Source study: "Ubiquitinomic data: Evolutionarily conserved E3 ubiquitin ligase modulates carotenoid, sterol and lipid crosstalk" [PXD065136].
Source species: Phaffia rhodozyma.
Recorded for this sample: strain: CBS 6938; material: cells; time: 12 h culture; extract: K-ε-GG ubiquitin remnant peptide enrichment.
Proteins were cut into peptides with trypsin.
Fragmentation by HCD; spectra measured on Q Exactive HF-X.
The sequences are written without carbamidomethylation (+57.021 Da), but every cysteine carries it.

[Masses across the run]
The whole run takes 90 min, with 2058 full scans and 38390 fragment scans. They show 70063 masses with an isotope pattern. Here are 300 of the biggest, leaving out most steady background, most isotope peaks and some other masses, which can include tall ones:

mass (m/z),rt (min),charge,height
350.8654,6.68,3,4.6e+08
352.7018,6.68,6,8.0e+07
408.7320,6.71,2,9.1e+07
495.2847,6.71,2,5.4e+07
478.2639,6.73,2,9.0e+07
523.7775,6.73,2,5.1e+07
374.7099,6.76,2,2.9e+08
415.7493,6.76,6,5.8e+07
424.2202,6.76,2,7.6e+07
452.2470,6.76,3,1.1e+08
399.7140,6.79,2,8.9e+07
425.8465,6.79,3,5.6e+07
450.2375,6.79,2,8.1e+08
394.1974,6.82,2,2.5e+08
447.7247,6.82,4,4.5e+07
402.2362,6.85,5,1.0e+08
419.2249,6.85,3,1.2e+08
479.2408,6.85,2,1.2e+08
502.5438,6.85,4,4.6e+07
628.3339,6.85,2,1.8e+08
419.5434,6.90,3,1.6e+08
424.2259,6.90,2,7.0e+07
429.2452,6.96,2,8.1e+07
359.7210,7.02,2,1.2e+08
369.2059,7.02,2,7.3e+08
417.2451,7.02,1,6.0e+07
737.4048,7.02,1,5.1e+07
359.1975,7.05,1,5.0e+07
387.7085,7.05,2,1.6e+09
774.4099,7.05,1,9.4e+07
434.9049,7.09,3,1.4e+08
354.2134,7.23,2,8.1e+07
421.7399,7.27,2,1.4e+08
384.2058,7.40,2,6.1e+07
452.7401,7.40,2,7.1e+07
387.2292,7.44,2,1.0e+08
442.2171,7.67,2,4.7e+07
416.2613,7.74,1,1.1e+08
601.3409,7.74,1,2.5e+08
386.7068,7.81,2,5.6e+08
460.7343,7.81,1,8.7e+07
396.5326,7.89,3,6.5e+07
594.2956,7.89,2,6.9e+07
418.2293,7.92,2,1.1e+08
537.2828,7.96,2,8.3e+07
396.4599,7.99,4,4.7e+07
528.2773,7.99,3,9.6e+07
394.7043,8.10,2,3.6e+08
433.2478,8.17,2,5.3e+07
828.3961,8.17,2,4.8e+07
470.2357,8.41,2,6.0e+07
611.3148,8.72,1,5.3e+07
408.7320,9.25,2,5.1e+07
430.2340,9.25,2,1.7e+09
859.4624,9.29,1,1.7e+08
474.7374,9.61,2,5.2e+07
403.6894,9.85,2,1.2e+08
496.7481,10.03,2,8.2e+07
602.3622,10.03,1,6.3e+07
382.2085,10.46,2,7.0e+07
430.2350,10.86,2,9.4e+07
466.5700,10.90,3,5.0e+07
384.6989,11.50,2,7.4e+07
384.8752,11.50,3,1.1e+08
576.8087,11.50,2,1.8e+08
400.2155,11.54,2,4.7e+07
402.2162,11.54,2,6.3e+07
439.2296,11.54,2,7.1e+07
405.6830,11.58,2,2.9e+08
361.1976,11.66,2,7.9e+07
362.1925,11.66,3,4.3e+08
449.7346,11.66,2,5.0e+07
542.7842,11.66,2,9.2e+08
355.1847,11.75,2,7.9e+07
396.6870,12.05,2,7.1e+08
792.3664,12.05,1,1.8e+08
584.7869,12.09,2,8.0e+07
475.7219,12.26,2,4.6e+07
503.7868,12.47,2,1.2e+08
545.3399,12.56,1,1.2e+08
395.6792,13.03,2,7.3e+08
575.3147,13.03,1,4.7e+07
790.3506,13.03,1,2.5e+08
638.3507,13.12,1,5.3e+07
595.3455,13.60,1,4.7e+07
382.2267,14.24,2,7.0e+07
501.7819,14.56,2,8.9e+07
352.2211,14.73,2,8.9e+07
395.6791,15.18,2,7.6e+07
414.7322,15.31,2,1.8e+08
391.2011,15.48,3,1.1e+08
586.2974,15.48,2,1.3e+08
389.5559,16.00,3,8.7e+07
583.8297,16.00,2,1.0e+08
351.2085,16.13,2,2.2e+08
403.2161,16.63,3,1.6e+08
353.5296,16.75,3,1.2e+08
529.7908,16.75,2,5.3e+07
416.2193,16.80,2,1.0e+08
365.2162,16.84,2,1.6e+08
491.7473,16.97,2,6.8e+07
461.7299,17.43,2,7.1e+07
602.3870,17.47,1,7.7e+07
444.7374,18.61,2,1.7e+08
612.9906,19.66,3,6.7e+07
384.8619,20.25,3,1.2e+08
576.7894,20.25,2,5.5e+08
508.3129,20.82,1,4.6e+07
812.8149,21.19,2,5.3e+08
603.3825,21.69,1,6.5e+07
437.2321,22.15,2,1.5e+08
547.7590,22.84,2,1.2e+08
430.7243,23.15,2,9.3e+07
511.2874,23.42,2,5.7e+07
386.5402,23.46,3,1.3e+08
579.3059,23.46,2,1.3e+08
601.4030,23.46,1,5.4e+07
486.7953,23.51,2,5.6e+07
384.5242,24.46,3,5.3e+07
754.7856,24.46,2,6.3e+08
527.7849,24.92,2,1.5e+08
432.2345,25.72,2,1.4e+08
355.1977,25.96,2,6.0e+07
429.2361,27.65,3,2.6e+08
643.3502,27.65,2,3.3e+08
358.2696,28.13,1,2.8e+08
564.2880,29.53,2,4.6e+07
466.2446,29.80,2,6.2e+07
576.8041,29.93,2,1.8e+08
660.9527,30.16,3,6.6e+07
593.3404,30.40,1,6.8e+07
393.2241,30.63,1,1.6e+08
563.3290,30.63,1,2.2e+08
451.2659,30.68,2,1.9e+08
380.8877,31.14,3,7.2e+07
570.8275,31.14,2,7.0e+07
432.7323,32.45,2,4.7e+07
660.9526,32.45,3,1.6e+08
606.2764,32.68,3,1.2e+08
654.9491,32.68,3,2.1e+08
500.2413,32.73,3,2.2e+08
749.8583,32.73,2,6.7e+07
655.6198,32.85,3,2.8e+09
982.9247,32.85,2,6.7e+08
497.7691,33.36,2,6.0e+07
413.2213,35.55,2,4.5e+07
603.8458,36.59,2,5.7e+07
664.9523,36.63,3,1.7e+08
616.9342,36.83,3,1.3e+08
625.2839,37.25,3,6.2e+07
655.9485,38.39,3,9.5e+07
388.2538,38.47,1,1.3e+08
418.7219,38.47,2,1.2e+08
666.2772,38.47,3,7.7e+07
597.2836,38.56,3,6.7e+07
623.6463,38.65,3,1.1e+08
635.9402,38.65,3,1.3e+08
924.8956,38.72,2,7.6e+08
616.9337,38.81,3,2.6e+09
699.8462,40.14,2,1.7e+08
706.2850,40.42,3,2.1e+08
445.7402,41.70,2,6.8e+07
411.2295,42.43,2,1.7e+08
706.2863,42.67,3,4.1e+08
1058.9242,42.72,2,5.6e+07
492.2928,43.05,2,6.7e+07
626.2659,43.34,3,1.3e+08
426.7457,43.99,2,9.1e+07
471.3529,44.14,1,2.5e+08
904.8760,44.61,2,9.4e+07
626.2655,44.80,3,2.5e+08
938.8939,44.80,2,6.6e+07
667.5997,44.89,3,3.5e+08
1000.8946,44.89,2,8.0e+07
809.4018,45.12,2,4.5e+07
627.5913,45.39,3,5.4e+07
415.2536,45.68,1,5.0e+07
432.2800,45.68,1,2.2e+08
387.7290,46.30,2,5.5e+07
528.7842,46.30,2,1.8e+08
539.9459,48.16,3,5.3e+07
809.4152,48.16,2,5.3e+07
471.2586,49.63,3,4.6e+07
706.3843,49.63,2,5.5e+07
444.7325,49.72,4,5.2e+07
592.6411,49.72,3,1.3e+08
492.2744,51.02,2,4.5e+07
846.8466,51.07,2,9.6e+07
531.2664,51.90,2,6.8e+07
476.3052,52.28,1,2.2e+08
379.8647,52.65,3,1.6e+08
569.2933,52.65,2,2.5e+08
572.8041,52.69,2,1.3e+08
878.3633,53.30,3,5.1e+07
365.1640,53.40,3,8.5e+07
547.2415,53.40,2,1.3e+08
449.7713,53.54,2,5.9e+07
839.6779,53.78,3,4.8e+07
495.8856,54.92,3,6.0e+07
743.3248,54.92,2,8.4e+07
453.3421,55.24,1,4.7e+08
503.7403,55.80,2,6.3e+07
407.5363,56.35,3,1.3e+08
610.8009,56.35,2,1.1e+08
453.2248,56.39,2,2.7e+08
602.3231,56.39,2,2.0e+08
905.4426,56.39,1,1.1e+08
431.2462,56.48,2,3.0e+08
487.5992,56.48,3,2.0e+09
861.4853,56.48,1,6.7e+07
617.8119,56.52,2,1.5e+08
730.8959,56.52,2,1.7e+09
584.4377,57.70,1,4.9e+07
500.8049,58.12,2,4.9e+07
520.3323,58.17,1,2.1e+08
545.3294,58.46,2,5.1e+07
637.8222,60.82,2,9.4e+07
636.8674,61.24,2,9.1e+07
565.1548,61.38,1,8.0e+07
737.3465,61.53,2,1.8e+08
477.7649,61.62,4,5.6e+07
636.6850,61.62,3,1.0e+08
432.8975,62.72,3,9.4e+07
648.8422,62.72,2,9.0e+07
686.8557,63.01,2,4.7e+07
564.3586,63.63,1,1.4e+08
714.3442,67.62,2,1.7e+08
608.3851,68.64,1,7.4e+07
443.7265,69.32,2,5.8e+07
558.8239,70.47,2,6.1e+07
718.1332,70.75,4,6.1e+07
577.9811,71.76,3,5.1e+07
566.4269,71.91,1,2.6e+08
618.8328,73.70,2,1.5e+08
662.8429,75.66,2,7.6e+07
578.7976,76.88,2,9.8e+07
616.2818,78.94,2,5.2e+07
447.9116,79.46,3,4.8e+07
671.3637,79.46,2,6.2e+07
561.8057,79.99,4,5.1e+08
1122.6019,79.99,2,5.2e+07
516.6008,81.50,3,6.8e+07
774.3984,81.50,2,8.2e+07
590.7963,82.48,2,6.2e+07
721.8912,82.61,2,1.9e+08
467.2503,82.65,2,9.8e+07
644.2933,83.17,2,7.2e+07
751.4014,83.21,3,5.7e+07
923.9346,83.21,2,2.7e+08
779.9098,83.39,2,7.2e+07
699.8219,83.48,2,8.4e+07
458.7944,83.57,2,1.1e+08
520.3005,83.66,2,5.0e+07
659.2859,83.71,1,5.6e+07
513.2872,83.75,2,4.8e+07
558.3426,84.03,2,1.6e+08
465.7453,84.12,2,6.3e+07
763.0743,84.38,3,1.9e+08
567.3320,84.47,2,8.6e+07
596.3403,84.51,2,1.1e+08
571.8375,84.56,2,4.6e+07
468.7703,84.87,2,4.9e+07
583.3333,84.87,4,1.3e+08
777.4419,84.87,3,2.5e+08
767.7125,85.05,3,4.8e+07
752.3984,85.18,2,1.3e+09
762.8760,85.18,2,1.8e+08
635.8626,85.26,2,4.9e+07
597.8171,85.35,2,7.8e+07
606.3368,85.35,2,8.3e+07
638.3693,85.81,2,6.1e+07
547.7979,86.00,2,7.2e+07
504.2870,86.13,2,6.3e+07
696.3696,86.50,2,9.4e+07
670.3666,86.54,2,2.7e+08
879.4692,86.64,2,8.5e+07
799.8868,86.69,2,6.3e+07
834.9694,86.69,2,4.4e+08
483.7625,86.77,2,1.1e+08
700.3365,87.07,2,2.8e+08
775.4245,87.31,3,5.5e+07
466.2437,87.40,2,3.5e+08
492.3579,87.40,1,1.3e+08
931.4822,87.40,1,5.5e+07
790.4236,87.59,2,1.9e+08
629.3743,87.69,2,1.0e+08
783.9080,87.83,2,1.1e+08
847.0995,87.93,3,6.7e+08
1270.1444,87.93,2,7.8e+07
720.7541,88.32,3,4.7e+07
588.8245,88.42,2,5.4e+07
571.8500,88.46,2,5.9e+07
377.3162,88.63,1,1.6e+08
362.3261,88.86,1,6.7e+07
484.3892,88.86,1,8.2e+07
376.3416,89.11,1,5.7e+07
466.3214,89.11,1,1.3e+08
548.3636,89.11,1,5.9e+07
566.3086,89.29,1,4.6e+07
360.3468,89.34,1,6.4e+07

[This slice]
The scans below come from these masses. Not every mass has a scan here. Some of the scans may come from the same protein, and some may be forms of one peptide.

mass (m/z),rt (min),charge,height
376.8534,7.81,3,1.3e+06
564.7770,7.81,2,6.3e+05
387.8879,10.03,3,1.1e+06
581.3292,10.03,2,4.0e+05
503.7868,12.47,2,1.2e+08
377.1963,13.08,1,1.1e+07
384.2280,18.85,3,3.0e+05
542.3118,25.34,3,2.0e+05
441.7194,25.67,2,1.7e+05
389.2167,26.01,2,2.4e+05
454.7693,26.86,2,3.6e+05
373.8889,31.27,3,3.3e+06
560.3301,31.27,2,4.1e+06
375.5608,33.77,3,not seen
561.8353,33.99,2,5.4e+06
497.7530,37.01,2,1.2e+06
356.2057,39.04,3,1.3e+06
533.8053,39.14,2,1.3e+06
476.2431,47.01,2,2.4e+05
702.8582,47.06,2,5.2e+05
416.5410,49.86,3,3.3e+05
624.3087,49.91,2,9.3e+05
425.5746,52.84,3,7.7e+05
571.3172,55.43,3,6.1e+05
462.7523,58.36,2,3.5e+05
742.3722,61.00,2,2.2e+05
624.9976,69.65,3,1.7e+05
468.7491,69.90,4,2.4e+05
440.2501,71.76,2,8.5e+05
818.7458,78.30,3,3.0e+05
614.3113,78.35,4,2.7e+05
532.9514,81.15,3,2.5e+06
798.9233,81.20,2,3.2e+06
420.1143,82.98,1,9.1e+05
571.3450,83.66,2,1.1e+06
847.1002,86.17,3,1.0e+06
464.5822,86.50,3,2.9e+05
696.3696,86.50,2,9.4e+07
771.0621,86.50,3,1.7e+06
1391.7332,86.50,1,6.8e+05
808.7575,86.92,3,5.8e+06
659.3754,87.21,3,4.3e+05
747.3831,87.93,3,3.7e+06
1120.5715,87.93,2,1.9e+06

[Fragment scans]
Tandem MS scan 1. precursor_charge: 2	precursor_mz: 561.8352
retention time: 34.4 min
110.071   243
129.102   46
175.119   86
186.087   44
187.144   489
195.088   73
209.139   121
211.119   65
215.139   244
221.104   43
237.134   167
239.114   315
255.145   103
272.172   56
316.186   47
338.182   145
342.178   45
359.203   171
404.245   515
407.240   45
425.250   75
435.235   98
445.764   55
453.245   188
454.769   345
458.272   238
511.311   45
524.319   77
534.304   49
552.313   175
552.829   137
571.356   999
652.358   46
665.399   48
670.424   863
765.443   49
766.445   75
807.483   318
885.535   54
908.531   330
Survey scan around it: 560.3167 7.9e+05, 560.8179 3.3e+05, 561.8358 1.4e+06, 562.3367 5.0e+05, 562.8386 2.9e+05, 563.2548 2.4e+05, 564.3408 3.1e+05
What each peak is: imm(H) = 110.07, y1 = 175.12, a2 = 187.14, internal HV-CO = 209.14, internal TH-CO = 211.12, b2 = 215.14, internal TH-H2O = 221.10, internal HV = 237.13, internal TH = 239.11, y2-NH3 = 255.15, y2 = 272.17, b3 = 316.19, internal THV = 338.18, y3-NH3 = 342.18, y3 = 359.20, y7++ = 404.25, a4 = 425.25, b4-H2O = 435.24, y8-H2O++ = 445.76, b4 = 453.25, y8++ = 454.77, y4 = 458.27, y9++ = 511.31, a5 = 524.32, b5-H2O = 534.30, b5 = 552.31, precursor-H2O++ = 552.83, y5 = 571.36, b6 = 665.40, y6 = 670.42, y7 = 807.48, y8 = 908.53
Putative peptide: TLTHVIVSPR
Assignment confidence: confident, 99%

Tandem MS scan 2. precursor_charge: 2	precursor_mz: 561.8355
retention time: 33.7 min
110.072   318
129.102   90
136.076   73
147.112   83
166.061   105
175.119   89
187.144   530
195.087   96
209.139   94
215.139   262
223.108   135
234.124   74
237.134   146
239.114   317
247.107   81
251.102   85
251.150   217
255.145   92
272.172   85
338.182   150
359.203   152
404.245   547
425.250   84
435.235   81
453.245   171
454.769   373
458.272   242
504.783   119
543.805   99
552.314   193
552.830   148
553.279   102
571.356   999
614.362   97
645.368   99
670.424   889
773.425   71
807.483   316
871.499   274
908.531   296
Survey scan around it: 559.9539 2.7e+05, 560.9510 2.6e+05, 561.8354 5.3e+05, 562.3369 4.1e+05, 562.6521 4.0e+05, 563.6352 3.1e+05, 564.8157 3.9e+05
Same precursor as scan 1. The peaks in common include scan 1's y3, y4, y5, y6, y7, y7++, y8 and y8++.
What each peak is: imm(H) = 110.07, y1 = 175.12, a2 = 187.14, internal HV-CO = 209.14, b2 = 215.14, internal HV = 237.13, internal TH = 239.11, y2-NH3 = 255.15, y2 = 272.17, internal THV = 338.18, y3 = 359.20, y7++ = 404.25, a4 = 425.25, b4-H2O = 435.24, b4 = 453.25, y8++ = 454.77, y4 = 458.27, b5 = 552.31, precursor-H2O++ = 552.83, y5 = 571.36, y6 = 670.42, y7 = 807.48, y8 = 908.53
Putative peptide: TLTHVIVSPR
Assignment confidence: confident, 99%

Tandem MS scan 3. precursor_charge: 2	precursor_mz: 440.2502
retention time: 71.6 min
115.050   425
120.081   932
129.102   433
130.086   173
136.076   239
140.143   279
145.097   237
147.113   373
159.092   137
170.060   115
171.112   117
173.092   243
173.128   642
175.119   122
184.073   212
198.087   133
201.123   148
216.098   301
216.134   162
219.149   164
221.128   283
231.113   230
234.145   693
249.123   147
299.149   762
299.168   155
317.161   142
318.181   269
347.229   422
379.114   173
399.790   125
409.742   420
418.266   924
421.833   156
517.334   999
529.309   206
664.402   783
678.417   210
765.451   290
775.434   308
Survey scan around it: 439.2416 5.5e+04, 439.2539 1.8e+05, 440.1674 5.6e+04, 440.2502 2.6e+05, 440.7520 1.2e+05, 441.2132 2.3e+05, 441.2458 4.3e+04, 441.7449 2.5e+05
What each peak is: b1 = 115.05, imm(F) = 120.08, y1-H2O = 129.10, y1-NH3 = 130.09, y1 = 147.11, internal VA = 171.11, b2-H2O = 198.09, y4-NH3++ = 201.12, b2 = 216.10, y2-H2O = 216.13, internal TF-CO = 221.13, internal TF-H2O = 231.11, y2 = 234.15, internal TF = 249.12, internal FVA = 318.18, y3 = 347.23, y4 = 418.27, y5 = 517.33, y6 = 664.40, y7 = 765.45
Putative peptide: [+43.0058]-ATFVALSK
Assignment confidence: fairly confident, 90%

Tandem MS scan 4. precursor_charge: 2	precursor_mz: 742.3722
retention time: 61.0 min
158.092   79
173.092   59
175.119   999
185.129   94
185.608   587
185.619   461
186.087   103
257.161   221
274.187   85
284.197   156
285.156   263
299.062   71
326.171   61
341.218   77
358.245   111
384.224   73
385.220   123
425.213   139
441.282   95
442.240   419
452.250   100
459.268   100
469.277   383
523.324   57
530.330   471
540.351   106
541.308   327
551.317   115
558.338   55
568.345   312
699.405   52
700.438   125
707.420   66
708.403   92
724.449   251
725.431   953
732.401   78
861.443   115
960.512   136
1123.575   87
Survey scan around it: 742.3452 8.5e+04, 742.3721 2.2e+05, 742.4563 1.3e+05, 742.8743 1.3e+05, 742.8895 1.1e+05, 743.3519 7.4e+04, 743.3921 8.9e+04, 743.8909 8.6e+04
What each peak is: no assignments
Putative peptide: no reliable match

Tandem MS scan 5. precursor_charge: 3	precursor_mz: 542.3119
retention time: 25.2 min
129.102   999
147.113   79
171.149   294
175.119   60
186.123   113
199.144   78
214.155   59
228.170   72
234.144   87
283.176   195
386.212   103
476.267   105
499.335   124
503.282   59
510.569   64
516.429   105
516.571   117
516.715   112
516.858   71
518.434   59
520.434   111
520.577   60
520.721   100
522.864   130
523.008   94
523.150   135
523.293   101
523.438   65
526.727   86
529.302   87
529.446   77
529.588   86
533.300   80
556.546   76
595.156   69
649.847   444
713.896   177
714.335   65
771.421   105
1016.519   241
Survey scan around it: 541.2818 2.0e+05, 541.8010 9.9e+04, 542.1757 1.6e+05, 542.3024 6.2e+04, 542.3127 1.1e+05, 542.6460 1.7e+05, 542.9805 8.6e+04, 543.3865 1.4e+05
What each peak is: y1-H2O = 129.10, y1 = 147.11, a2 = 171.15, b2 = 199.14, y2 = 234.14, internal KPG = 283.18, y14+++ = 476.27, b10-NH3++ = 503.28, y13++ = 649.85, y14++ = 713.90, y10 = 1016.52
Putative peptide: VVKPGKPANMVQAASK
Assignment confidence: fairly confident, 90%

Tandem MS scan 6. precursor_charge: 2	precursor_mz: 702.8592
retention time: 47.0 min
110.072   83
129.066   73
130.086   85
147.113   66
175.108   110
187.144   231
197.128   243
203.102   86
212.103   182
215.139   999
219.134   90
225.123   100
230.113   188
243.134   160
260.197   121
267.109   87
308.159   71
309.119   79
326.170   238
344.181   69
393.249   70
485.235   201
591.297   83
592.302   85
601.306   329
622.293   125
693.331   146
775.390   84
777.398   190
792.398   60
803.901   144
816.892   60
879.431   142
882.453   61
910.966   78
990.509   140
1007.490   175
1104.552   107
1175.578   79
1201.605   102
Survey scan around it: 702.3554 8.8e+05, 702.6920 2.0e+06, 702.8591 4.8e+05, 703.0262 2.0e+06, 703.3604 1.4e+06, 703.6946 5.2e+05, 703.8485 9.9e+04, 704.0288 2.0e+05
What each peak is: y1-NH3 = 130.09, y1 = 147.11, a2 = 175.11, b2 = 203.10, y2 = 260.20, y5 = 591.30, y12-H2O++ = 592.30, y12++ = 601.31, y7 = 777.40, y10 = 990.51, y11 = 1104.55, y12 = 1201.61
Putative peptide: TTPNGGVSVTDDLK picked at isotope +1
Assignment confidence: confident, 99%

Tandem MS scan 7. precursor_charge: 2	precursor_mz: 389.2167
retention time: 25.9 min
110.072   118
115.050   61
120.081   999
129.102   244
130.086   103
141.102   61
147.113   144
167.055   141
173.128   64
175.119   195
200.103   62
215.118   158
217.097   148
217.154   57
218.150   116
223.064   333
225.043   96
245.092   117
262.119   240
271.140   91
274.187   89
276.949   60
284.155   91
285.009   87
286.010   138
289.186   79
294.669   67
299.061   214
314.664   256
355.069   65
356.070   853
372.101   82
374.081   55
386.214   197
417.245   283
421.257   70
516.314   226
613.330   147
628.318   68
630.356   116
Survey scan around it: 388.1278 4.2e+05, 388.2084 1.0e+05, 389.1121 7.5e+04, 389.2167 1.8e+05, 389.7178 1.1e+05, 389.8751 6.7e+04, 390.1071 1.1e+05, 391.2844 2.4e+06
What each peak is: imm(F) = 120.08, y1-H2O = 129.10, y1-NH3 = 130.09, y1 = 147.11, internal GAA = 200.10, y2 = 218.15, b2-NH3 = 245.09, b2 = 262.12, internal NVG = 271.14, y3 = 289.19, y5 = 417.25, y6 = 516.31, y7-NH3 = 613.33, y7 = 630.36
Putative peptide: FNVGAAAK
Assignment confidence: confident, 99%

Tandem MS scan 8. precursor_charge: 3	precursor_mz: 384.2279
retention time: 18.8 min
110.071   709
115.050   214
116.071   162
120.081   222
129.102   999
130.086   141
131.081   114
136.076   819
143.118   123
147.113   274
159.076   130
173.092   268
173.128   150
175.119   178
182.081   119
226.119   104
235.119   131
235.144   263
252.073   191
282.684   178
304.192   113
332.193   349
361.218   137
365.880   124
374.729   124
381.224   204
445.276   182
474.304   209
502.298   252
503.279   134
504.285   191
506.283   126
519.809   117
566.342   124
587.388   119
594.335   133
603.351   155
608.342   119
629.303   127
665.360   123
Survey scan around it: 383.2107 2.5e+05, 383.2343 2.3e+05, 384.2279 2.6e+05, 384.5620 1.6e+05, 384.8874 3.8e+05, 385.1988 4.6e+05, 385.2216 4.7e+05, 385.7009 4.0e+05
What each peak is: imm(H) = 110.07, y1-H2O = 129.10, y1-NH3 = 130.09, y2++ = 131.08, y1 = 147.11, y3 = 332.19, y4 = 445.28, y5 = 502.30
Putative peptide: K[+114.0429]HGVLGLANK
Assignment confidence: confident, 99%

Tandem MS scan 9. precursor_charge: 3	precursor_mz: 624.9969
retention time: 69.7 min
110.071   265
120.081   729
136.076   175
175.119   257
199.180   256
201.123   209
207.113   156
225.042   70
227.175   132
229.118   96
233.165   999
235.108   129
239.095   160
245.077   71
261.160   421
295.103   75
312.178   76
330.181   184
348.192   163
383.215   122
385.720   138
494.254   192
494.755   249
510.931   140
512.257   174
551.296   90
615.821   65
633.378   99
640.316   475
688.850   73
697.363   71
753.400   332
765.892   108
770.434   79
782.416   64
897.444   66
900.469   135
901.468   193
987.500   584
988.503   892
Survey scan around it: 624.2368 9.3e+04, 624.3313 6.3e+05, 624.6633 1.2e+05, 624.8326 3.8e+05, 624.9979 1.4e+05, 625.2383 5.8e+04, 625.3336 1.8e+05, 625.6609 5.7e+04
What each peak is: imm(H) = 110.07, y1 = 175.12, a2 = 201.12, b2 = 229.12, y6++ = 385.72, y12+++ = 510.93, y5 = 633.38, y11-NH3++ = 688.85, y11++ = 697.36, y6-NH3 = 753.40, y12++ = 765.89, y6 = 770.43
Putative peptide: DILHQCVVHHMTLLR picked at isotope +1
Assignment confidence: fairly confident, 90%

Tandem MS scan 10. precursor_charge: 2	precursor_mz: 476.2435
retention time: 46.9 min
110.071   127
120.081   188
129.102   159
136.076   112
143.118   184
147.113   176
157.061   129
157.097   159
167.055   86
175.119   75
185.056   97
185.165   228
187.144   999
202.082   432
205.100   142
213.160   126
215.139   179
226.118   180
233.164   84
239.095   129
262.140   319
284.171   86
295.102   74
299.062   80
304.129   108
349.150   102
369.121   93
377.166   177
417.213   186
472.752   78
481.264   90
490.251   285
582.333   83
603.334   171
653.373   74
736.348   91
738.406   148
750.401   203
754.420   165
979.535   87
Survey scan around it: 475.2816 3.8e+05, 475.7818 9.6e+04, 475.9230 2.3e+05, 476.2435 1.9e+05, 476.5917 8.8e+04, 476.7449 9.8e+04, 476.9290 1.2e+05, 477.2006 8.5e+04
What each peak is: imm(F) = 120.08, y1-H2O = 129.10, y1 = 147.11, b2-NH3 = 185.06, b2 = 202.08, y2 = 262.14, b3 = 349.15, y3 = 377.17, y4 = 490.25, y5 = 603.33, y6 = 750.40
Putative peptide: SNFIIDDK
Assignment confidence: confident, 99%

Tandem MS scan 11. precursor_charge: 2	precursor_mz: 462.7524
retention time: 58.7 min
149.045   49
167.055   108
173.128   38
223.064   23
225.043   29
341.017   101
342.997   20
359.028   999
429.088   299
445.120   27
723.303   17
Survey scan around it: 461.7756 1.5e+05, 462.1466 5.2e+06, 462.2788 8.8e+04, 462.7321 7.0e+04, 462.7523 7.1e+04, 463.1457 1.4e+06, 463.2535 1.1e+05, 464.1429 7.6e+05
What each peak is: a2 = 173.13
Putative peptide: SIYLICR
Assignment confidence: tentative, 60%
Runners-up: none of these [tentative, 40%]

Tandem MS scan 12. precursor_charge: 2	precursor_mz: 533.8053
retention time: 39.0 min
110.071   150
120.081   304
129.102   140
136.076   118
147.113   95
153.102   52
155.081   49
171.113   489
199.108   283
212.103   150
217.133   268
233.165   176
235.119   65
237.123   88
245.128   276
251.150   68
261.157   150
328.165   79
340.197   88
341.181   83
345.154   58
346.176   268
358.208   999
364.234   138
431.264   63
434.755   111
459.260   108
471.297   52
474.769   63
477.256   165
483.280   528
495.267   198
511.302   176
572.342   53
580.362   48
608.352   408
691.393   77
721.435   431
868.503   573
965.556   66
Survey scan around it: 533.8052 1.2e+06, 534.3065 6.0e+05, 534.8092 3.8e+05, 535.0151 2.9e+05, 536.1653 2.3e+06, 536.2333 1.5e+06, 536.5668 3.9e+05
What each peak is: imm(H) = 110.07, imm(F) = 120.08, y1-H2O = 129.10, y1 = 147.11, a2 = 171.11, b2 = 199.11, internal PN = 212.10, internal PF-CO = 217.13, internal HP = 235.12, internal PF = 245.13, internal IH = 251.15, y2 = 261.16, b3-H2O = 328.17, y3-H2O = 340.20, y3-NH3 = 341.18, b3 = 346.18, y3 = 358.21, internal IIH = 364.23, a4 = 431.26, y7++ = 434.76, b4 = 459.26, internal PFII = 471.30, y8-NH3++ = 474.77, y4-H2O = 477.26, y8++ = 483.28, y4 = 495.27, internal FIIH = 511.30, b5 = 572.34, y5 = 608.35, b6-H2O = 691.39, y6 = 721.44, y7 = 868.50, y8 = 965.56
Putative peptide: TPFIIHPNK
Assignment confidence: confident, 99%

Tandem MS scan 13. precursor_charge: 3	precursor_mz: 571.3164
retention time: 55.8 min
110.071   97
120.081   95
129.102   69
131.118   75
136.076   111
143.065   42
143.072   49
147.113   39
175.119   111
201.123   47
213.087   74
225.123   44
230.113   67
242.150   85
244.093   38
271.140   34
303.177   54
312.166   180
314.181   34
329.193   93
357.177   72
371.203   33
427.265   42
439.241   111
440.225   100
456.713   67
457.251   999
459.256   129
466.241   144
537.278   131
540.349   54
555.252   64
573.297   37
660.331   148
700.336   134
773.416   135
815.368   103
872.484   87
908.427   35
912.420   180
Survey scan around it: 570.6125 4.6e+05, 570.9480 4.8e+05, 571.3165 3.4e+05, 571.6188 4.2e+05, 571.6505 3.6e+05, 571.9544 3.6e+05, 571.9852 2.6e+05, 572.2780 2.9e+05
What each peak is: y1-H2O = 129.10, y1 = 147.11, b2-NH3 = 225.12, b2 = 242.15, b3 = 357.18, y4 = 459.26, y5 = 573.30, y6 = 660.33, y7 = 773.42, y8 = 872.48
Putative peptide: LQDLAGK[+114.0429]VLSNPSQK
Assignment confidence: confident, 99%

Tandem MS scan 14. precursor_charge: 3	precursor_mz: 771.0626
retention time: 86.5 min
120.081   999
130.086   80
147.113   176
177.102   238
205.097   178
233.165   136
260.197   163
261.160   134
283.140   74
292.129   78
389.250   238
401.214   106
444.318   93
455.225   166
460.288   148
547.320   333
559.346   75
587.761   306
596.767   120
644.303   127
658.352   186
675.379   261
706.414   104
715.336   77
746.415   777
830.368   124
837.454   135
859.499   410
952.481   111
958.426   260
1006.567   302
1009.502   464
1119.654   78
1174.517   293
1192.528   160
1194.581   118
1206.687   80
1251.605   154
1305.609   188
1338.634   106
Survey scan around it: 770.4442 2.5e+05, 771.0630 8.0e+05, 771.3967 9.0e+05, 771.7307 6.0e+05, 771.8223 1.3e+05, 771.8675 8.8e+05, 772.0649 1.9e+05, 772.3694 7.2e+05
What each peak is: imm(F) = 120.08, y1-NH3 = 130.09, y1 = 147.11, internal LF-CO = 233.17, internal LF = 261.16, internal PGQ = 283.14, y2 = 389.25, internal SAK[+114.0429] = 401.21, b5 = 455.23, y3 = 460.29, y4 = 547.32, internal PGQTPY = 644.30, y5-NH3 = 658.35, y5 = 675.38, b7 = 715.34, y6 = 746.42, b8 = 830.37, y7 = 859.50, b9 = 958.43, y8 = 1006.57, y9 = 1119.65, b11-H2O = 1174.52, b11 = 1192.53, y10 = 1206.69, b12 = 1305.61
Putative peptide: APGQTPYDQFSLFLAQSAK[+114.0429]K
Assignment confidence: confident, 99%

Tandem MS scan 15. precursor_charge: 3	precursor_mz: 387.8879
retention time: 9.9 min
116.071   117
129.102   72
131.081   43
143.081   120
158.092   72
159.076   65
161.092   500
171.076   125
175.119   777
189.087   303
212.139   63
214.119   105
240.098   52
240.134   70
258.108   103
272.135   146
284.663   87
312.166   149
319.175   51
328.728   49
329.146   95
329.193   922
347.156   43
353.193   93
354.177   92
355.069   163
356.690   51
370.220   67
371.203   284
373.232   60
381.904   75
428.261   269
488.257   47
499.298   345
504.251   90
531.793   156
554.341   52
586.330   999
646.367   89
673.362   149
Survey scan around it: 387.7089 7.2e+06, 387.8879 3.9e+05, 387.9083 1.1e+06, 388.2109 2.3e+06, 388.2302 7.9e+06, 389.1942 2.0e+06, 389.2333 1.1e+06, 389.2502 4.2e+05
What each peak is: a2 = 129.10, y1-NH3 = 158.09, y1 = 175.12, b3 = 214.12, y11++ = 531.79, y5 = 554.34
Putative peptide: VGGGSIHGPKPR
Assignment confidence: fairly confident, 90%

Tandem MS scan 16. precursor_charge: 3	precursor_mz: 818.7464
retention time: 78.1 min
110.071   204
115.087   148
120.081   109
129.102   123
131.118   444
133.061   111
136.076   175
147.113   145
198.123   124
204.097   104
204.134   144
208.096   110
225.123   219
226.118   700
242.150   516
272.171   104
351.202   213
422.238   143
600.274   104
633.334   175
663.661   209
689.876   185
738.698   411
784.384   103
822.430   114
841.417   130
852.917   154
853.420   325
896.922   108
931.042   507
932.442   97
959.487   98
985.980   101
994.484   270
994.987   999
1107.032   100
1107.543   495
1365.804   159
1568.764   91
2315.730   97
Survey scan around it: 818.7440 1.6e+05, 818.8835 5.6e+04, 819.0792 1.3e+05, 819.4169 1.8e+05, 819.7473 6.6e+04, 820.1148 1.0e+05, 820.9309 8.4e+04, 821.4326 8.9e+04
What each peak is: imm(H) = 110.07, imm(F) = 120.08, y1-H2O = 129.10, imm(Y) = 136.08, y1 = 147.11, y2 = 204.13, b2-NH3 = 225.12, b2 = 242.15, y3 = 351.20, y4 = 422.24, y15++ = 784.38, y8 = 822.43, y16++ = 852.92, y9 = 959.49, y18-NH3++ = 985.98, y18++ = 994.48, y20++ = 1107.03
Putative peptide: LQPQPWHGSSTYLHESALAFGK
Assignment confidence: fairly confident, 90%

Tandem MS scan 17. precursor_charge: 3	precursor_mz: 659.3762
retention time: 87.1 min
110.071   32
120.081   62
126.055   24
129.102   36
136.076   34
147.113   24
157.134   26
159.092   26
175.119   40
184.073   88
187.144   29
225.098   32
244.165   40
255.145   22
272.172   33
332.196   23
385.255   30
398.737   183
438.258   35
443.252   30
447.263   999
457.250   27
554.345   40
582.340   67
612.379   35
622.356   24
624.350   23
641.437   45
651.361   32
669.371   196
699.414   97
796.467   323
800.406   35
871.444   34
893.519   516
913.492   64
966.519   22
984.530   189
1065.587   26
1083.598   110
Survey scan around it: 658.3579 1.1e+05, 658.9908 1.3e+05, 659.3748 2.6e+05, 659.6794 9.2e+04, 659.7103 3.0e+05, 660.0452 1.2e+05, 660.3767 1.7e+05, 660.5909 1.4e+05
What each peak is: imm(H) = 110.07, imm(F) = 120.08, a2 = 157.13, y1 = 175.12, internal HS = 225.10, y2-NH3 = 255.15, y2 = 272.17, b3 = 332.20, y3 = 385.26, y7++ = 398.74, y8-H2O++ = 438.26, y8++ = 447.26, b8++ = 457.25, a5 = 554.35, b5 = 582.34, y5 = 612.38, internal PPSNLL = 622.36, b6-H2O = 651.36, b6 = 669.37, y6 = 699.41, y7 = 796.47, y8 = 893.52, b8 = 913.49, b9-H2O = 966.52, b9 = 984.53, b10-H2O = 1065.59, b10 = 1083.60
Putative peptide: ALFLHSPFAVPPSNLLPR
Assignment confidence: confident, 99%

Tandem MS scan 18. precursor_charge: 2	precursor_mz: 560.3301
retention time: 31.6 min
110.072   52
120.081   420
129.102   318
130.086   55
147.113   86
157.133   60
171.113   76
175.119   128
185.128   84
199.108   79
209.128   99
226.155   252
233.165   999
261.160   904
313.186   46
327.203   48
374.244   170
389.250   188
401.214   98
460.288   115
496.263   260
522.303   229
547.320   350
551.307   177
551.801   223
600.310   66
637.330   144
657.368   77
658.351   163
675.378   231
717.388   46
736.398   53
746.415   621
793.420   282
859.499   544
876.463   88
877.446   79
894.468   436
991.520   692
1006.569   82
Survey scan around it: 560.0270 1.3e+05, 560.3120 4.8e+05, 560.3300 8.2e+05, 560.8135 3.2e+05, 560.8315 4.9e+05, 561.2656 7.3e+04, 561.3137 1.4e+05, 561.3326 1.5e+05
Against scan 14, this peptide measures about 1191.52 Da lighter. The peaks in common include that scan's y1, y2, y3, y4, y5, y6, y7 and y8.
What each peak is: imm(F) = 120.08, y1-H2O = 129.10, y1-NH3 = 130.09, y1 = 147.11, internal LA-CO = 157.13, internal LA = 185.13, a2 = 233.17, b2 = 261.16, internal LAQ = 313.19, b3 = 374.24, y2 = 389.25, internal SAK[+114.0429] = 401.21, y3 = 460.29, y4 = 547.32, y5-H2O = 657.37, y5-NH3 = 658.35, y5 = 675.38, y6 = 746.42, y7 = 859.50, y8 = 1006.57
Putative peptide: LFLAQSAK[+114.0429]K
Assignment confidence: confident, 99%

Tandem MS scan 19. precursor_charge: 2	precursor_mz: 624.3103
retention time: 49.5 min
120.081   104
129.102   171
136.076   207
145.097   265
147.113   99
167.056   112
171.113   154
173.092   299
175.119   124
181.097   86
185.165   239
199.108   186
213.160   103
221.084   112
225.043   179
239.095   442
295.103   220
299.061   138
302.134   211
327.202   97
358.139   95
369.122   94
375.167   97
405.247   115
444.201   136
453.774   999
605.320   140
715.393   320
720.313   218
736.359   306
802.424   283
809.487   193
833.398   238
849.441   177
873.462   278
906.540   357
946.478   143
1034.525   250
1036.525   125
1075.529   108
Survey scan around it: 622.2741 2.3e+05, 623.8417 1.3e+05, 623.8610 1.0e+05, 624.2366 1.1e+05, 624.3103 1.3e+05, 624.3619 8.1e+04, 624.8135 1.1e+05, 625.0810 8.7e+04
What each peak is: imm(F) = 120.08, y1-H2O = 129.10, a2 = 145.10, y1 = 147.11, b2 = 173.09, b3 = 302.13, y3 = 444.20, y5 = 720.31, y6 = 833.40, y7 = 946.48, y8 = 1075.53
Putative peptide: TAELLFEHCK
Assignment confidence: confident, 99%

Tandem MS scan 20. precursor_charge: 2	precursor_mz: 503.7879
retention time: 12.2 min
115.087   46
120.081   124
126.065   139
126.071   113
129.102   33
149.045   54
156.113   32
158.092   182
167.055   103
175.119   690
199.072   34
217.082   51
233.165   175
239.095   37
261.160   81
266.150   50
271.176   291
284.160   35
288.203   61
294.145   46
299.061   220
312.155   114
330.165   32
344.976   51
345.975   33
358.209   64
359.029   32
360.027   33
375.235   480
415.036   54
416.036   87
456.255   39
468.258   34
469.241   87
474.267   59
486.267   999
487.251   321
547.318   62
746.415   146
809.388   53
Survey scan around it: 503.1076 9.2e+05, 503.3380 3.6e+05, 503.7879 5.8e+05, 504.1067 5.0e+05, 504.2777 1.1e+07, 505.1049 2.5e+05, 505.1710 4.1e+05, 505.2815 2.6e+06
What each peak is: imm(F) = 120.08, y1-H2O = 129.10, a2 = 233.17, b2 = 261.16, y4 = 547.32, y6 = 746.42
Putative peptide: FLAQSAK[+114.0429]K
Assignment confidence: doubtful, 25%
Runners-up: none of these [leaning, 75%]

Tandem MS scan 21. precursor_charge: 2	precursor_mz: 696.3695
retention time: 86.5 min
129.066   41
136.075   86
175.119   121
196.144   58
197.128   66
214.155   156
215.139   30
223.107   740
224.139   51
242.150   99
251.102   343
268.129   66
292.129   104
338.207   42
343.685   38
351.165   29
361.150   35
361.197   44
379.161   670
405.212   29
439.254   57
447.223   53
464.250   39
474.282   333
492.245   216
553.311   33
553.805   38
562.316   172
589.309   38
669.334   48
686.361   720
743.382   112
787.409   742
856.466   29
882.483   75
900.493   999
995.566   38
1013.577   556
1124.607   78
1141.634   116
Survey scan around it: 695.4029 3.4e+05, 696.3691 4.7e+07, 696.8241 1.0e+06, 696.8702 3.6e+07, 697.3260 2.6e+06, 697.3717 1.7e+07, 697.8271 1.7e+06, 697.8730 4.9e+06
What each peak is: imm(Y) = 136.08, y1 = 175.12, internal LT-H2O = 197.13, internal QI-CO = 214.16, internal LT = 215.14, a2 = 223.11, internal QI = 242.15, b2 = 251.10, internal YQ = 292.13, y5++ = 343.69, a3 = 351.17, b3-H2O = 361.15, y2 = 361.20, b3 = 379.16, internal YQI = 405.21, a4 = 464.25, y3 = 474.28, b4 = 492.25, y9-H2O++ = 562.32, y4 = 589.31, y5-NH3 = 669.33, y5 = 686.36, y6 = 787.41, y7-H2O = 882.48, y7 = 900.49, y8-H2O = 995.57, y8 = 1013.58, y9-NH3 = 1124.61, y9 = 1141.63
Putative peptide: SYQILTPDLWR
Assignment confidence: confident, 99%

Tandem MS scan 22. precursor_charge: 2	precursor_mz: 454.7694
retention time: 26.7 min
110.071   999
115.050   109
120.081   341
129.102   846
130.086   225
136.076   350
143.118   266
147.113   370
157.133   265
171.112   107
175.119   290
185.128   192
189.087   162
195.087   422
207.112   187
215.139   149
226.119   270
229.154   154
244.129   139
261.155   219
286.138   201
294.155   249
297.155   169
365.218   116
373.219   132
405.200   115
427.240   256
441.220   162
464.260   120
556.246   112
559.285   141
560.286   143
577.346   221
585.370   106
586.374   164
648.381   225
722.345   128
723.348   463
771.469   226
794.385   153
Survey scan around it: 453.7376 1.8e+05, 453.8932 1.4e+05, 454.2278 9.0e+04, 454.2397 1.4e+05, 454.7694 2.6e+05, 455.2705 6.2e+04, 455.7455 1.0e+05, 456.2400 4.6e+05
What each peak is: imm(H) = 110.07, y1-H2O = 129.10, y1-NH3 = 130.09, y1 = 147.11, b2 = 195.09, y2-NH3 = 244.13, y2 = 261.16, b3 = 294.16, b5 = 464.26, b6 = 577.35, b7 = 648.38, y8 = 771.47
Putative peptide: HGVLGLANK
Assignment confidence: confident, 99%

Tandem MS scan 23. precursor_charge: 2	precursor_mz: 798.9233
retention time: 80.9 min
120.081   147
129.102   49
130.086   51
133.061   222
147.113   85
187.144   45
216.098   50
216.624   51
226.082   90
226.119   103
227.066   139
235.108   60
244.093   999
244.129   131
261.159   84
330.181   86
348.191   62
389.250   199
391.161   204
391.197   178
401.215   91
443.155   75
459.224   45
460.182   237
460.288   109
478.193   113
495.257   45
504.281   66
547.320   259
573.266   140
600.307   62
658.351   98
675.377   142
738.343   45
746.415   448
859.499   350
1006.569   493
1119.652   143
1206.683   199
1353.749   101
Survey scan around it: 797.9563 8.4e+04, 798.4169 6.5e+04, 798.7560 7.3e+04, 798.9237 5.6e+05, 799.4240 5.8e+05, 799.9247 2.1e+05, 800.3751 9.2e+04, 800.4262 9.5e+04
Compared with scan 18, this peptide measures about 477.19 Da heavier. Recurring here: scan 18's y1, y2, y3, y4, y5, y6, y7 and y8. Shifted by that mass: that scan's b2 to 738.34 (b6 here).
What each peak is: imm(F) = 120.08, y1-H2O = 129.10, y1-NH3 = 130.09, y1 = 147.11, a2 = 216.10, b2-H2O = 226.08, b2-NH3 = 227.07, internal FS = 235.11, b2 = 244.09, internal LF = 261.16, internal FSL-H2O = 330.18, internal FSL = 348.19, y2 = 389.25, b3 = 391.16, internal SAK[+114.0429] = 401.22, b4-H2O = 460.18, y3 = 460.29, b4 = 478.19, internal FSLF = 495.26, y4 = 547.32, b5-H2O = 573.27, y5-NH3 = 658.35, y5 = 675.38, b6 = 738.34, y6 = 746.42, y7 = 859.50, y8 = 1006.57, y9 = 1119.65, y10 = 1206.68, y11 = 1353.75
Putative peptide: DQFSLFLAQSAK[+114.0429]K
Assignment confidence: confident, 99%

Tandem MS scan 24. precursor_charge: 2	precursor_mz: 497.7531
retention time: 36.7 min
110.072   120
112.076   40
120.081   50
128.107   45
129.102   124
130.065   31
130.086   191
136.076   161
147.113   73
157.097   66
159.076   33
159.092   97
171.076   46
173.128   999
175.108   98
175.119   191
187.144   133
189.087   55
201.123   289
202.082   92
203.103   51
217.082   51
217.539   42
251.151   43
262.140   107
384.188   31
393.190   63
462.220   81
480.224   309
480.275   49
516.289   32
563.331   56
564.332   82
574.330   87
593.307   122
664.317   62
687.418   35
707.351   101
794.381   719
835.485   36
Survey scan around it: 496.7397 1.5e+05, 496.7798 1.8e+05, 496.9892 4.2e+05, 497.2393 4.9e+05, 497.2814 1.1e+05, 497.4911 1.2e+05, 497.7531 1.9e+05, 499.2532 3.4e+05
What each peak is: a2 = 173.13, y1 = 175.12, b2 = 201.12, internal SN = 202.08, b4-H2O = 384.19, y3 = 393.19, y4 = 480.22, y5 = 593.31, y6 = 707.35, y7 = 794.38
Putative peptide: SISNISSMR
Assignment confidence: confident, 99%

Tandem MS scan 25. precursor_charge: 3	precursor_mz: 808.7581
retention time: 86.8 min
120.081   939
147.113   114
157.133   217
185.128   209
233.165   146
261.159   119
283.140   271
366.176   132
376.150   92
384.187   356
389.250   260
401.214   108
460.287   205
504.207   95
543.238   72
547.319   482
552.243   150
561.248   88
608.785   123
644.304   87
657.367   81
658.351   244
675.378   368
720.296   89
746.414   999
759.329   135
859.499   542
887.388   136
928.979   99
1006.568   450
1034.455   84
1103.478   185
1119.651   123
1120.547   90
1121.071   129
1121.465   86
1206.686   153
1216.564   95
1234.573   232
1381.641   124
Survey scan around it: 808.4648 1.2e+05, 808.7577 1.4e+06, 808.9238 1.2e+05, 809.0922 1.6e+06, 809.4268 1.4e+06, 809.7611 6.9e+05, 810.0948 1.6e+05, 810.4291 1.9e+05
Against scan 14, this peptide measures about 113.09 Da heavier. The peaks in common include that scan's y3, y4, y5, y6, y7, y8, y9 and y10.
What each peak is: imm(F) = 120.08, y1 = 147.11, a2 = 157.13, b2 = 185.13, internal LF-CO = 233.17, internal LF = 261.16, internal PGQ = 283.14, internal PYD = 376.15, internal PGQT = 384.19, y2 = 389.25, internal SAK[+114.0429] = 401.21, y3 = 460.29, internal PYDQ = 504.21, y4 = 547.32, internal PGQTPY = 644.30, y5-H2O = 657.37, y5-NH3 = 658.35, y5 = 675.38, y6 = 746.41, y7 = 859.50, y15++ = 928.98, y8 = 1006.57, y9 = 1119.65, y10 = 1206.69
Putative peptide: IAPGQTPYDQFSLFLAQSAK[+114.0429]K
Assignment confidence: confident, 98%

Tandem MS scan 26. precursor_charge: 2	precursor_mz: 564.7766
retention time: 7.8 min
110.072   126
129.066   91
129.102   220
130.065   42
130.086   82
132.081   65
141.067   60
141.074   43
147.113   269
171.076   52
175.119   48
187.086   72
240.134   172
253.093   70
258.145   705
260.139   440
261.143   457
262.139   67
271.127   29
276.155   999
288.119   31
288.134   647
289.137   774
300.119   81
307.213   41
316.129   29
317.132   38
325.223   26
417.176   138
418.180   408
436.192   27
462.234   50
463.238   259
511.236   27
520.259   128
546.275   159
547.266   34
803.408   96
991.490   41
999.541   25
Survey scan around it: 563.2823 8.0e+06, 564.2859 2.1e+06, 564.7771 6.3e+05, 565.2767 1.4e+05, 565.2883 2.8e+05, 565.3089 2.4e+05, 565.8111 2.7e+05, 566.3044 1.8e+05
What each peak is: imm(H) = 110.07, y1-H2O = 129.10, y1-NH3 = 130.09, y1 = 147.11, b2 = 253.09, y2 = 262.14, y7 = 991.49
Putative peptide: HDQK[+114.0429]MLDK
Assignment confidence: fairly confident, 90%

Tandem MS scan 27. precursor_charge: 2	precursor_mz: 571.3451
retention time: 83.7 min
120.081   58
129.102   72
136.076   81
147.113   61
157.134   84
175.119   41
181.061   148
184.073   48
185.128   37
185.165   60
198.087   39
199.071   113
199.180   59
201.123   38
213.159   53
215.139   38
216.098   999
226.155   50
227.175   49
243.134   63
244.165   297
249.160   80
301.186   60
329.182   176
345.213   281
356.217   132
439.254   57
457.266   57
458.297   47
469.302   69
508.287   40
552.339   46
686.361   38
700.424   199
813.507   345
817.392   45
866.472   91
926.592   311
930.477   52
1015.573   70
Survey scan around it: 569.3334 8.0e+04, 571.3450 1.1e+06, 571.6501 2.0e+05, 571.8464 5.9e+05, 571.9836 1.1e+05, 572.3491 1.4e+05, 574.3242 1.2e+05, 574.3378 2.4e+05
What each peak is: y1-H2O = 129.10, y1 = 147.11, b2-H2O = 198.09, b2-NH3 = 199.07, internal IL-CO = 199.18, internal IT = 215.14, b2 = 216.10, y2-H2O = 226.16, internal IL = 227.18, internal LE = 243.13, y2 = 244.17, a3 = 301.19, b3 = 329.18, y3 = 345.21, internal ILE = 356.22, internal ELIT = 457.27, y4 = 458.30, internal ILEL = 469.30, y6 = 700.42, y7 = 813.51, y8 = 926.59
Putative peptide: SQILELITPK
Assignment confidence: confident, 99%

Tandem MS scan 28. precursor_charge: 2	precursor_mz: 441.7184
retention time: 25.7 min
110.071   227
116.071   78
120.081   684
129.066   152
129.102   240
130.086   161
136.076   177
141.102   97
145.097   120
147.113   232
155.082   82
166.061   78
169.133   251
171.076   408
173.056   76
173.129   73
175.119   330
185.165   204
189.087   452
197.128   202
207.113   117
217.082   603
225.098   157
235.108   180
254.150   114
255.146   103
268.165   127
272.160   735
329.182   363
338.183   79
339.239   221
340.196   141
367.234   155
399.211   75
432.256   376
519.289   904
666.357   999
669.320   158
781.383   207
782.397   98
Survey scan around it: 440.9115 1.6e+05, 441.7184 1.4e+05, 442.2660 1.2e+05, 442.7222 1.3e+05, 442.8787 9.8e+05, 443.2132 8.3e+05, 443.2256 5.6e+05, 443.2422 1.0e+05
What each peak is: imm(F) = 120.08, y1 = 175.12, a2 = 189.09, internal FS-CO = 207.11, b2 = 217.08, internal FS = 235.11, y4 = 432.26, y5 = 519.29, y6 = 666.36, y7 = 781.38
Putative peptide: TDFSGTVR
Assignment confidence: confident, 99%

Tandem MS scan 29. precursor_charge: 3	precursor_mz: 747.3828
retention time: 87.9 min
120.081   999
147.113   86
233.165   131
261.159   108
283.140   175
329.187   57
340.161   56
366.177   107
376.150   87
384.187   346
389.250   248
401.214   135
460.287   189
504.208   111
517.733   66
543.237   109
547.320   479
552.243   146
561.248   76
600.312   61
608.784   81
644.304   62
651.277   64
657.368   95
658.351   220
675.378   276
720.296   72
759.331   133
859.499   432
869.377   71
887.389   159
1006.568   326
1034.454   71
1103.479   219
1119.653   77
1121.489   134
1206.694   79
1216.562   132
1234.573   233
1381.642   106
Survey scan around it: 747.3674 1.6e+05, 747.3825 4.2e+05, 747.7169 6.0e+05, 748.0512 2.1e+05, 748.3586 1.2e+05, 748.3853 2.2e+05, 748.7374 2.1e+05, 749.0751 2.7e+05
Compared with scan 14, this peptide measures about 71.04 Da lighter. Shared peaks include that scan's y2, y3, y4, y5, y7, y8, y9 and y10. Shifted by that mass: that scan's b5 to 384.19 (b4 here), b7 to 644.30 (b6 here), b8 to 759.33 (b7 here), b9 to 887.39 (b8 here), b11 to 1121.49 (b10 here).
What each peak is: imm(F) = 120.08, y1 = 147.11, internal LF-CO = 233.17, internal LF = 261.16, b3 = 283.14, y5-H2O++ = 329.19, b4-H2O = 366.18, internal PYD = 376.15, b4 = 384.19, y2 = 389.25, internal SAK[+114.0429] = 401.21, y3 = 460.29, internal PYDQ = 504.21, y4 = 547.32, b6 = 644.30, internal PYDQF = 651.28, y5-H2O = 657.37, y5-NH3 = 658.35, y5 = 675.38, b7 = 759.33, y7 = 859.50, b8-H2O = 869.38, b8 = 887.39, y8 = 1006.57, b9 = 1034.45, b10-H2O = 1103.48, y9 = 1119.65, b10 = 1121.49, y10 = 1206.69, b11-H2O = 1216.56, b11 = 1234.57, b12 = 1381.64
Putative peptide: PGQTPYDQFSLFLAQSAK[+114.0429]K
Assignment confidence: confident, 99%

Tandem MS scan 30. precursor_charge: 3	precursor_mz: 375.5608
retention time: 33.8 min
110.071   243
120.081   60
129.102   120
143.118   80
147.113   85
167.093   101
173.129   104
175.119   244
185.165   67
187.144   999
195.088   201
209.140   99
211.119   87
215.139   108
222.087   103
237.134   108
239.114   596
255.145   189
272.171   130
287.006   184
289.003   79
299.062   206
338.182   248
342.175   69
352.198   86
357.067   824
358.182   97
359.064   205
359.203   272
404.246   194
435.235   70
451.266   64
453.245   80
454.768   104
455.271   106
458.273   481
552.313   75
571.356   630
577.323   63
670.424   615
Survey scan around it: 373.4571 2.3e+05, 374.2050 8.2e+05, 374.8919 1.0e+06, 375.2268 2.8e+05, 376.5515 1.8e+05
What each peak is: imm(H) = 110.07, y1 = 175.12, a2 = 187.14, internal HV-CO = 209.14, internal TH-CO = 211.12, b2 = 215.14, internal HV = 237.13, internal TH = 239.11, y2-NH3 = 255.15, y2 = 272.17, internal THV = 338.18, y3-NH3 = 342.18, internal LTH = 352.20, y3 = 359.20, y7++ = 404.25, b4-H2O = 435.24, internal LTHV = 451.27, b4 = 453.25, y8++ = 454.77, y8++ isotope = 455.27, y4 = 458.27, b5 = 552.31, y5 = 571.36, y6 = 670.42
Putative peptide: TLTHVIVSPR picked at isotope +2
Assignment confidence: confident, 99%

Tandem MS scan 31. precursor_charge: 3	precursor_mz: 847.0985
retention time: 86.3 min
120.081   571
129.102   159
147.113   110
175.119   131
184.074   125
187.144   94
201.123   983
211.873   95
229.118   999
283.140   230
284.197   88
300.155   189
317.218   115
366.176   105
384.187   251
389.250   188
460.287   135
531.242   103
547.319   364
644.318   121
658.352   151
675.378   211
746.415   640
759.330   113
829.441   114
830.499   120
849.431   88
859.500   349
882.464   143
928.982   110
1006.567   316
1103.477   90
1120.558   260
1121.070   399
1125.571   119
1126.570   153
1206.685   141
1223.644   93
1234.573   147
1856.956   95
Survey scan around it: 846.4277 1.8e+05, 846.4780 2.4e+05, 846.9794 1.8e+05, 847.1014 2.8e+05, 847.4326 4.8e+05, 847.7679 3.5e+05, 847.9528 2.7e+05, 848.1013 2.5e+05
Relative to scan 25, this peptide measures about 115.02 Da heavier. Recurring here: that scan's y3, y4, y5, y6, y7, y8, y10 and y15++. Shifted by that mass: that scan's b2 to 300.16 (b3 here).
What each peak is: imm(F) = 120.08, y1-H2O = 129.10, y1 = 147.11, a2 = 201.12, b2 = 229.12, internal PGQ = 283.14, b3 = 300.16, internal PGQT = 384.19, y2 = 389.25, y3 = 460.29, y4 = 547.32, y5-NH3 = 658.35, y5 = 675.38, y6 = 746.42, y7 = 859.50, y15++ = 928.98, y8 = 1006.57, y10 = 1206.69, y15 = 1856.96
Putative peptide: DIAPGQTPYDQFSLFLAQSAK[+114.0429]K
Assignment confidence: confident, 99%

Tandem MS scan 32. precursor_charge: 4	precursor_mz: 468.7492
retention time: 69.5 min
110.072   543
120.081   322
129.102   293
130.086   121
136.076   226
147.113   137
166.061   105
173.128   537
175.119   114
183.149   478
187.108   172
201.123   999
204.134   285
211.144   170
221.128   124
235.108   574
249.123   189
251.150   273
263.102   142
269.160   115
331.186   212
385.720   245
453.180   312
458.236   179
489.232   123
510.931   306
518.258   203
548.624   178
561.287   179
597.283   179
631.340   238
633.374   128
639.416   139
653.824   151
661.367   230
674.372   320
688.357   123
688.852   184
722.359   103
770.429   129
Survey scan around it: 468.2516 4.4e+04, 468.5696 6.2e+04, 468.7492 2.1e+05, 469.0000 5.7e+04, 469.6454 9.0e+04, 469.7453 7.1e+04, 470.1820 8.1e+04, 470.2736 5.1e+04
What each peak is: imm(H) = 110.07, y1 = 175.12, a2 = 201.12, y6++ = 385.72, y12+++ = 510.93, y13+++ = 548.62, y5 = 633.37, y11-H2O++ = 688.36, y11-NH3++ = 688.85, y6 = 770.43
Putative peptide: DILHQCVVHHMTLLR
Assignment confidence: fairly confident, 90%

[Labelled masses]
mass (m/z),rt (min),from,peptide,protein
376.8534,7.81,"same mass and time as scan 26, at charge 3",HDQK[+114.0429]MLDK,Multicopper oxidases (A0A0F7SU45)
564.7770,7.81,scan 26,HDQK[+114.0429]MLDK,Multicopper oxidases (A0A0F7SU45)
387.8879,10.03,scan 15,VGGGSIHGPKPR,Large ribosomal subunit protein uL4m (A0A0F7SL10)
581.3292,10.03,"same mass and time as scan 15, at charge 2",VGGGSIHGPKPR,Large ribosomal subunit protein uL4m (A0A0F7SL10)
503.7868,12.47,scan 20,FLAQSAK[+114.0429]K (only a guess),"rps2, if the peptide is right"
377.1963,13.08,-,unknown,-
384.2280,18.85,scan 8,K[+114.0429]HGVLGLANK,Multicopper oxidases (A0A0F7SU45)
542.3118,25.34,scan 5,VVKPGKPANMVQAASK,Large ribosomal subunit protein uL4m (A0A0F7SL10)
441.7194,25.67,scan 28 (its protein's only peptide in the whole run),TDFSGTVR,Chromosome segregation in meiosis protein (A0A0F7SUE6) (rests on one peptide)
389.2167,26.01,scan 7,FNVGAAAK,Uncharacterized protein (A0A0F7SE61)
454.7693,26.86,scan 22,HGVLGLANK,Multicopper oxidases (A0A0F7SU45)
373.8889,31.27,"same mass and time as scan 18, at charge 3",LFLAQSAK[+114.0429]K,rps2
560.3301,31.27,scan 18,LFLAQSAK[+114.0429]K,rps2
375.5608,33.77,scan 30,TLTHVIVSPR picked at isotope +2,Phosphoglycerate mutase (A0A0F7SWD0)
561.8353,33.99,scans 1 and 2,TLTHVIVSPR,Phosphoglycerate mutase (A0A0F7SWD0)
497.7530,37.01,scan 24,SISNISSMR,Large ribosomal subunit protein uL4m (A0A0F7SL10)
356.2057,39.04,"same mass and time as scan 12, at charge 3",TPFIIHPNK,Multicopper oxidases (A0A0F7SU45)
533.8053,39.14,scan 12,TPFIIHPNK,Multicopper oxidases (A0A0F7SU45)
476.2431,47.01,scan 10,SNFIIDDK,Uncharacterized protein (A0A0F7SE61)
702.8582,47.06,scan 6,TTPNGGVSVTDDLK picked at isotope +1,Thioredoxin-like fold (A0A0F7SXW5)
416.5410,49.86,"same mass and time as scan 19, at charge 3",TAELLFEHCK,Phosphoglycerate mutase (A0A0F7SWD0)
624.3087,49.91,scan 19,TAELLFEHCK,Phosphoglycerate mutase (A0A0F7SWD0)
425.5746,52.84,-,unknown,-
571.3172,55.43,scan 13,LQDLAGK[+114.0429]VLSNPSQK,Thioredoxin-like fold (A0A0F7SXW5)
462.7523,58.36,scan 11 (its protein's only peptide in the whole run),SIYLICR (uncertain),"UBA4, if the peptide is right (rests on one peptide)"
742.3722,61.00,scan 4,unknown,-
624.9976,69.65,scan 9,DILHQCVVHHMTLLR picked at isotope +1,Large ribosomal subunit protein uL4m (A0A0F7SL10)
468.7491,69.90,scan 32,DILHQCVVHHMTLLR,Large ribosomal subunit protein uL4m (A0A0F7SL10)
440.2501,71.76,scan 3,[+43.0058]-ATFVALSK,rps2
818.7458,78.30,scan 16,LQPQPWHGSSTYLHESALAFGK,Thioredoxin-like fold (A0A0F7SXW5)
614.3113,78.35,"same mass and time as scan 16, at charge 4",LQPQPWHGSSTYLHESALAFGK,Thioredoxin-like fold (A0A0F7SXW5)
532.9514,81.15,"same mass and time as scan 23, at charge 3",DQFSLFLAQSAK[+114.0429]K,rps2
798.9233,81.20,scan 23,DQFSLFLAQSAK[+114.0429]K,rps2
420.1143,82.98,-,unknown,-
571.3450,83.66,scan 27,SQILELITPK,Thioredoxin-like fold (A0A0F7SXW5)
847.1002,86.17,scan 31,DIAPGQTPYDQFSLFLAQSAK[+114.0429]K,rps2
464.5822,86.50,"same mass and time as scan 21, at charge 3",SYQILTPDLWR,rps2
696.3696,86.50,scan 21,SYQILTPDLWR,rps2
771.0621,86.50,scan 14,APGQTPYDQFSLFLAQSAK[+114.0429]K,rps2
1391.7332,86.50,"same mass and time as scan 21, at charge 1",SYQILTPDLWR,rps2
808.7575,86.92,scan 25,IAPGQTPYDQFSLFLAQSAK[+114.0429]K,rps2
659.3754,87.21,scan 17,ALFLHSPFAVPPSNLLPR,Large ribosomal subunit protein uL4m (A0A0F7SL10)
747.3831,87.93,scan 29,PGQTPYDQFSLFLAQSAK[+114.0429]K,rps2
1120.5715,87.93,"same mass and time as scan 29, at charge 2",PGQTPYDQFSLFLAQSAK[+114.0429]K,rps2

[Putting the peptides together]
- Scans 1, 2, 19 and 30: 2 peptides of Phosphoglycerate mutase (A0A0F7SWD0, Phaffia rhodozyma). These scans cover residues 58-67 and 73-82 of its 242 residues.
- Scans 3, 14, 18, 21, 23, 25, 29 and 31: 8 peptides of Small ribosomal subunit protein uS5 (rps2, Q9C1U8, Phaffia rhodozyma). These scans cover residues 220-260 of its 262 residues. Scan 20 may belong here too.
- Scans 5, 9, 15, 17, 24 and 32: 5 peptides of Large ribosomal subunit protein uL4m (A0A0F7SL10, Phaffia rhodozyma). These scans cover residues 113-127, 166-177, 225-240 and 256-282 of its 412 residues.
- Scans 6, 13, 16 and 27: 4 peptides of Thioredoxin-like fold (A0A0F7SXW5, Phaffia rhodozyma). These scans cover residues 63-84 and 121-159 of its 205 residues.
- Scans 7 and 10: 2 peptides of Uncharacterized protein (A0A0F7SE61, Phaffia rhodozyma). These scans cover residues 57-64 and 123-130 of its 141 residues.
- Scans 8, 12, 22 and 26: 4 peptides of Multicopper oxidases (A0A0F7SU45, Phaffia rhodozyma). These scans cover residues 136-144, 607-614 and 619-628 of its 633 residues.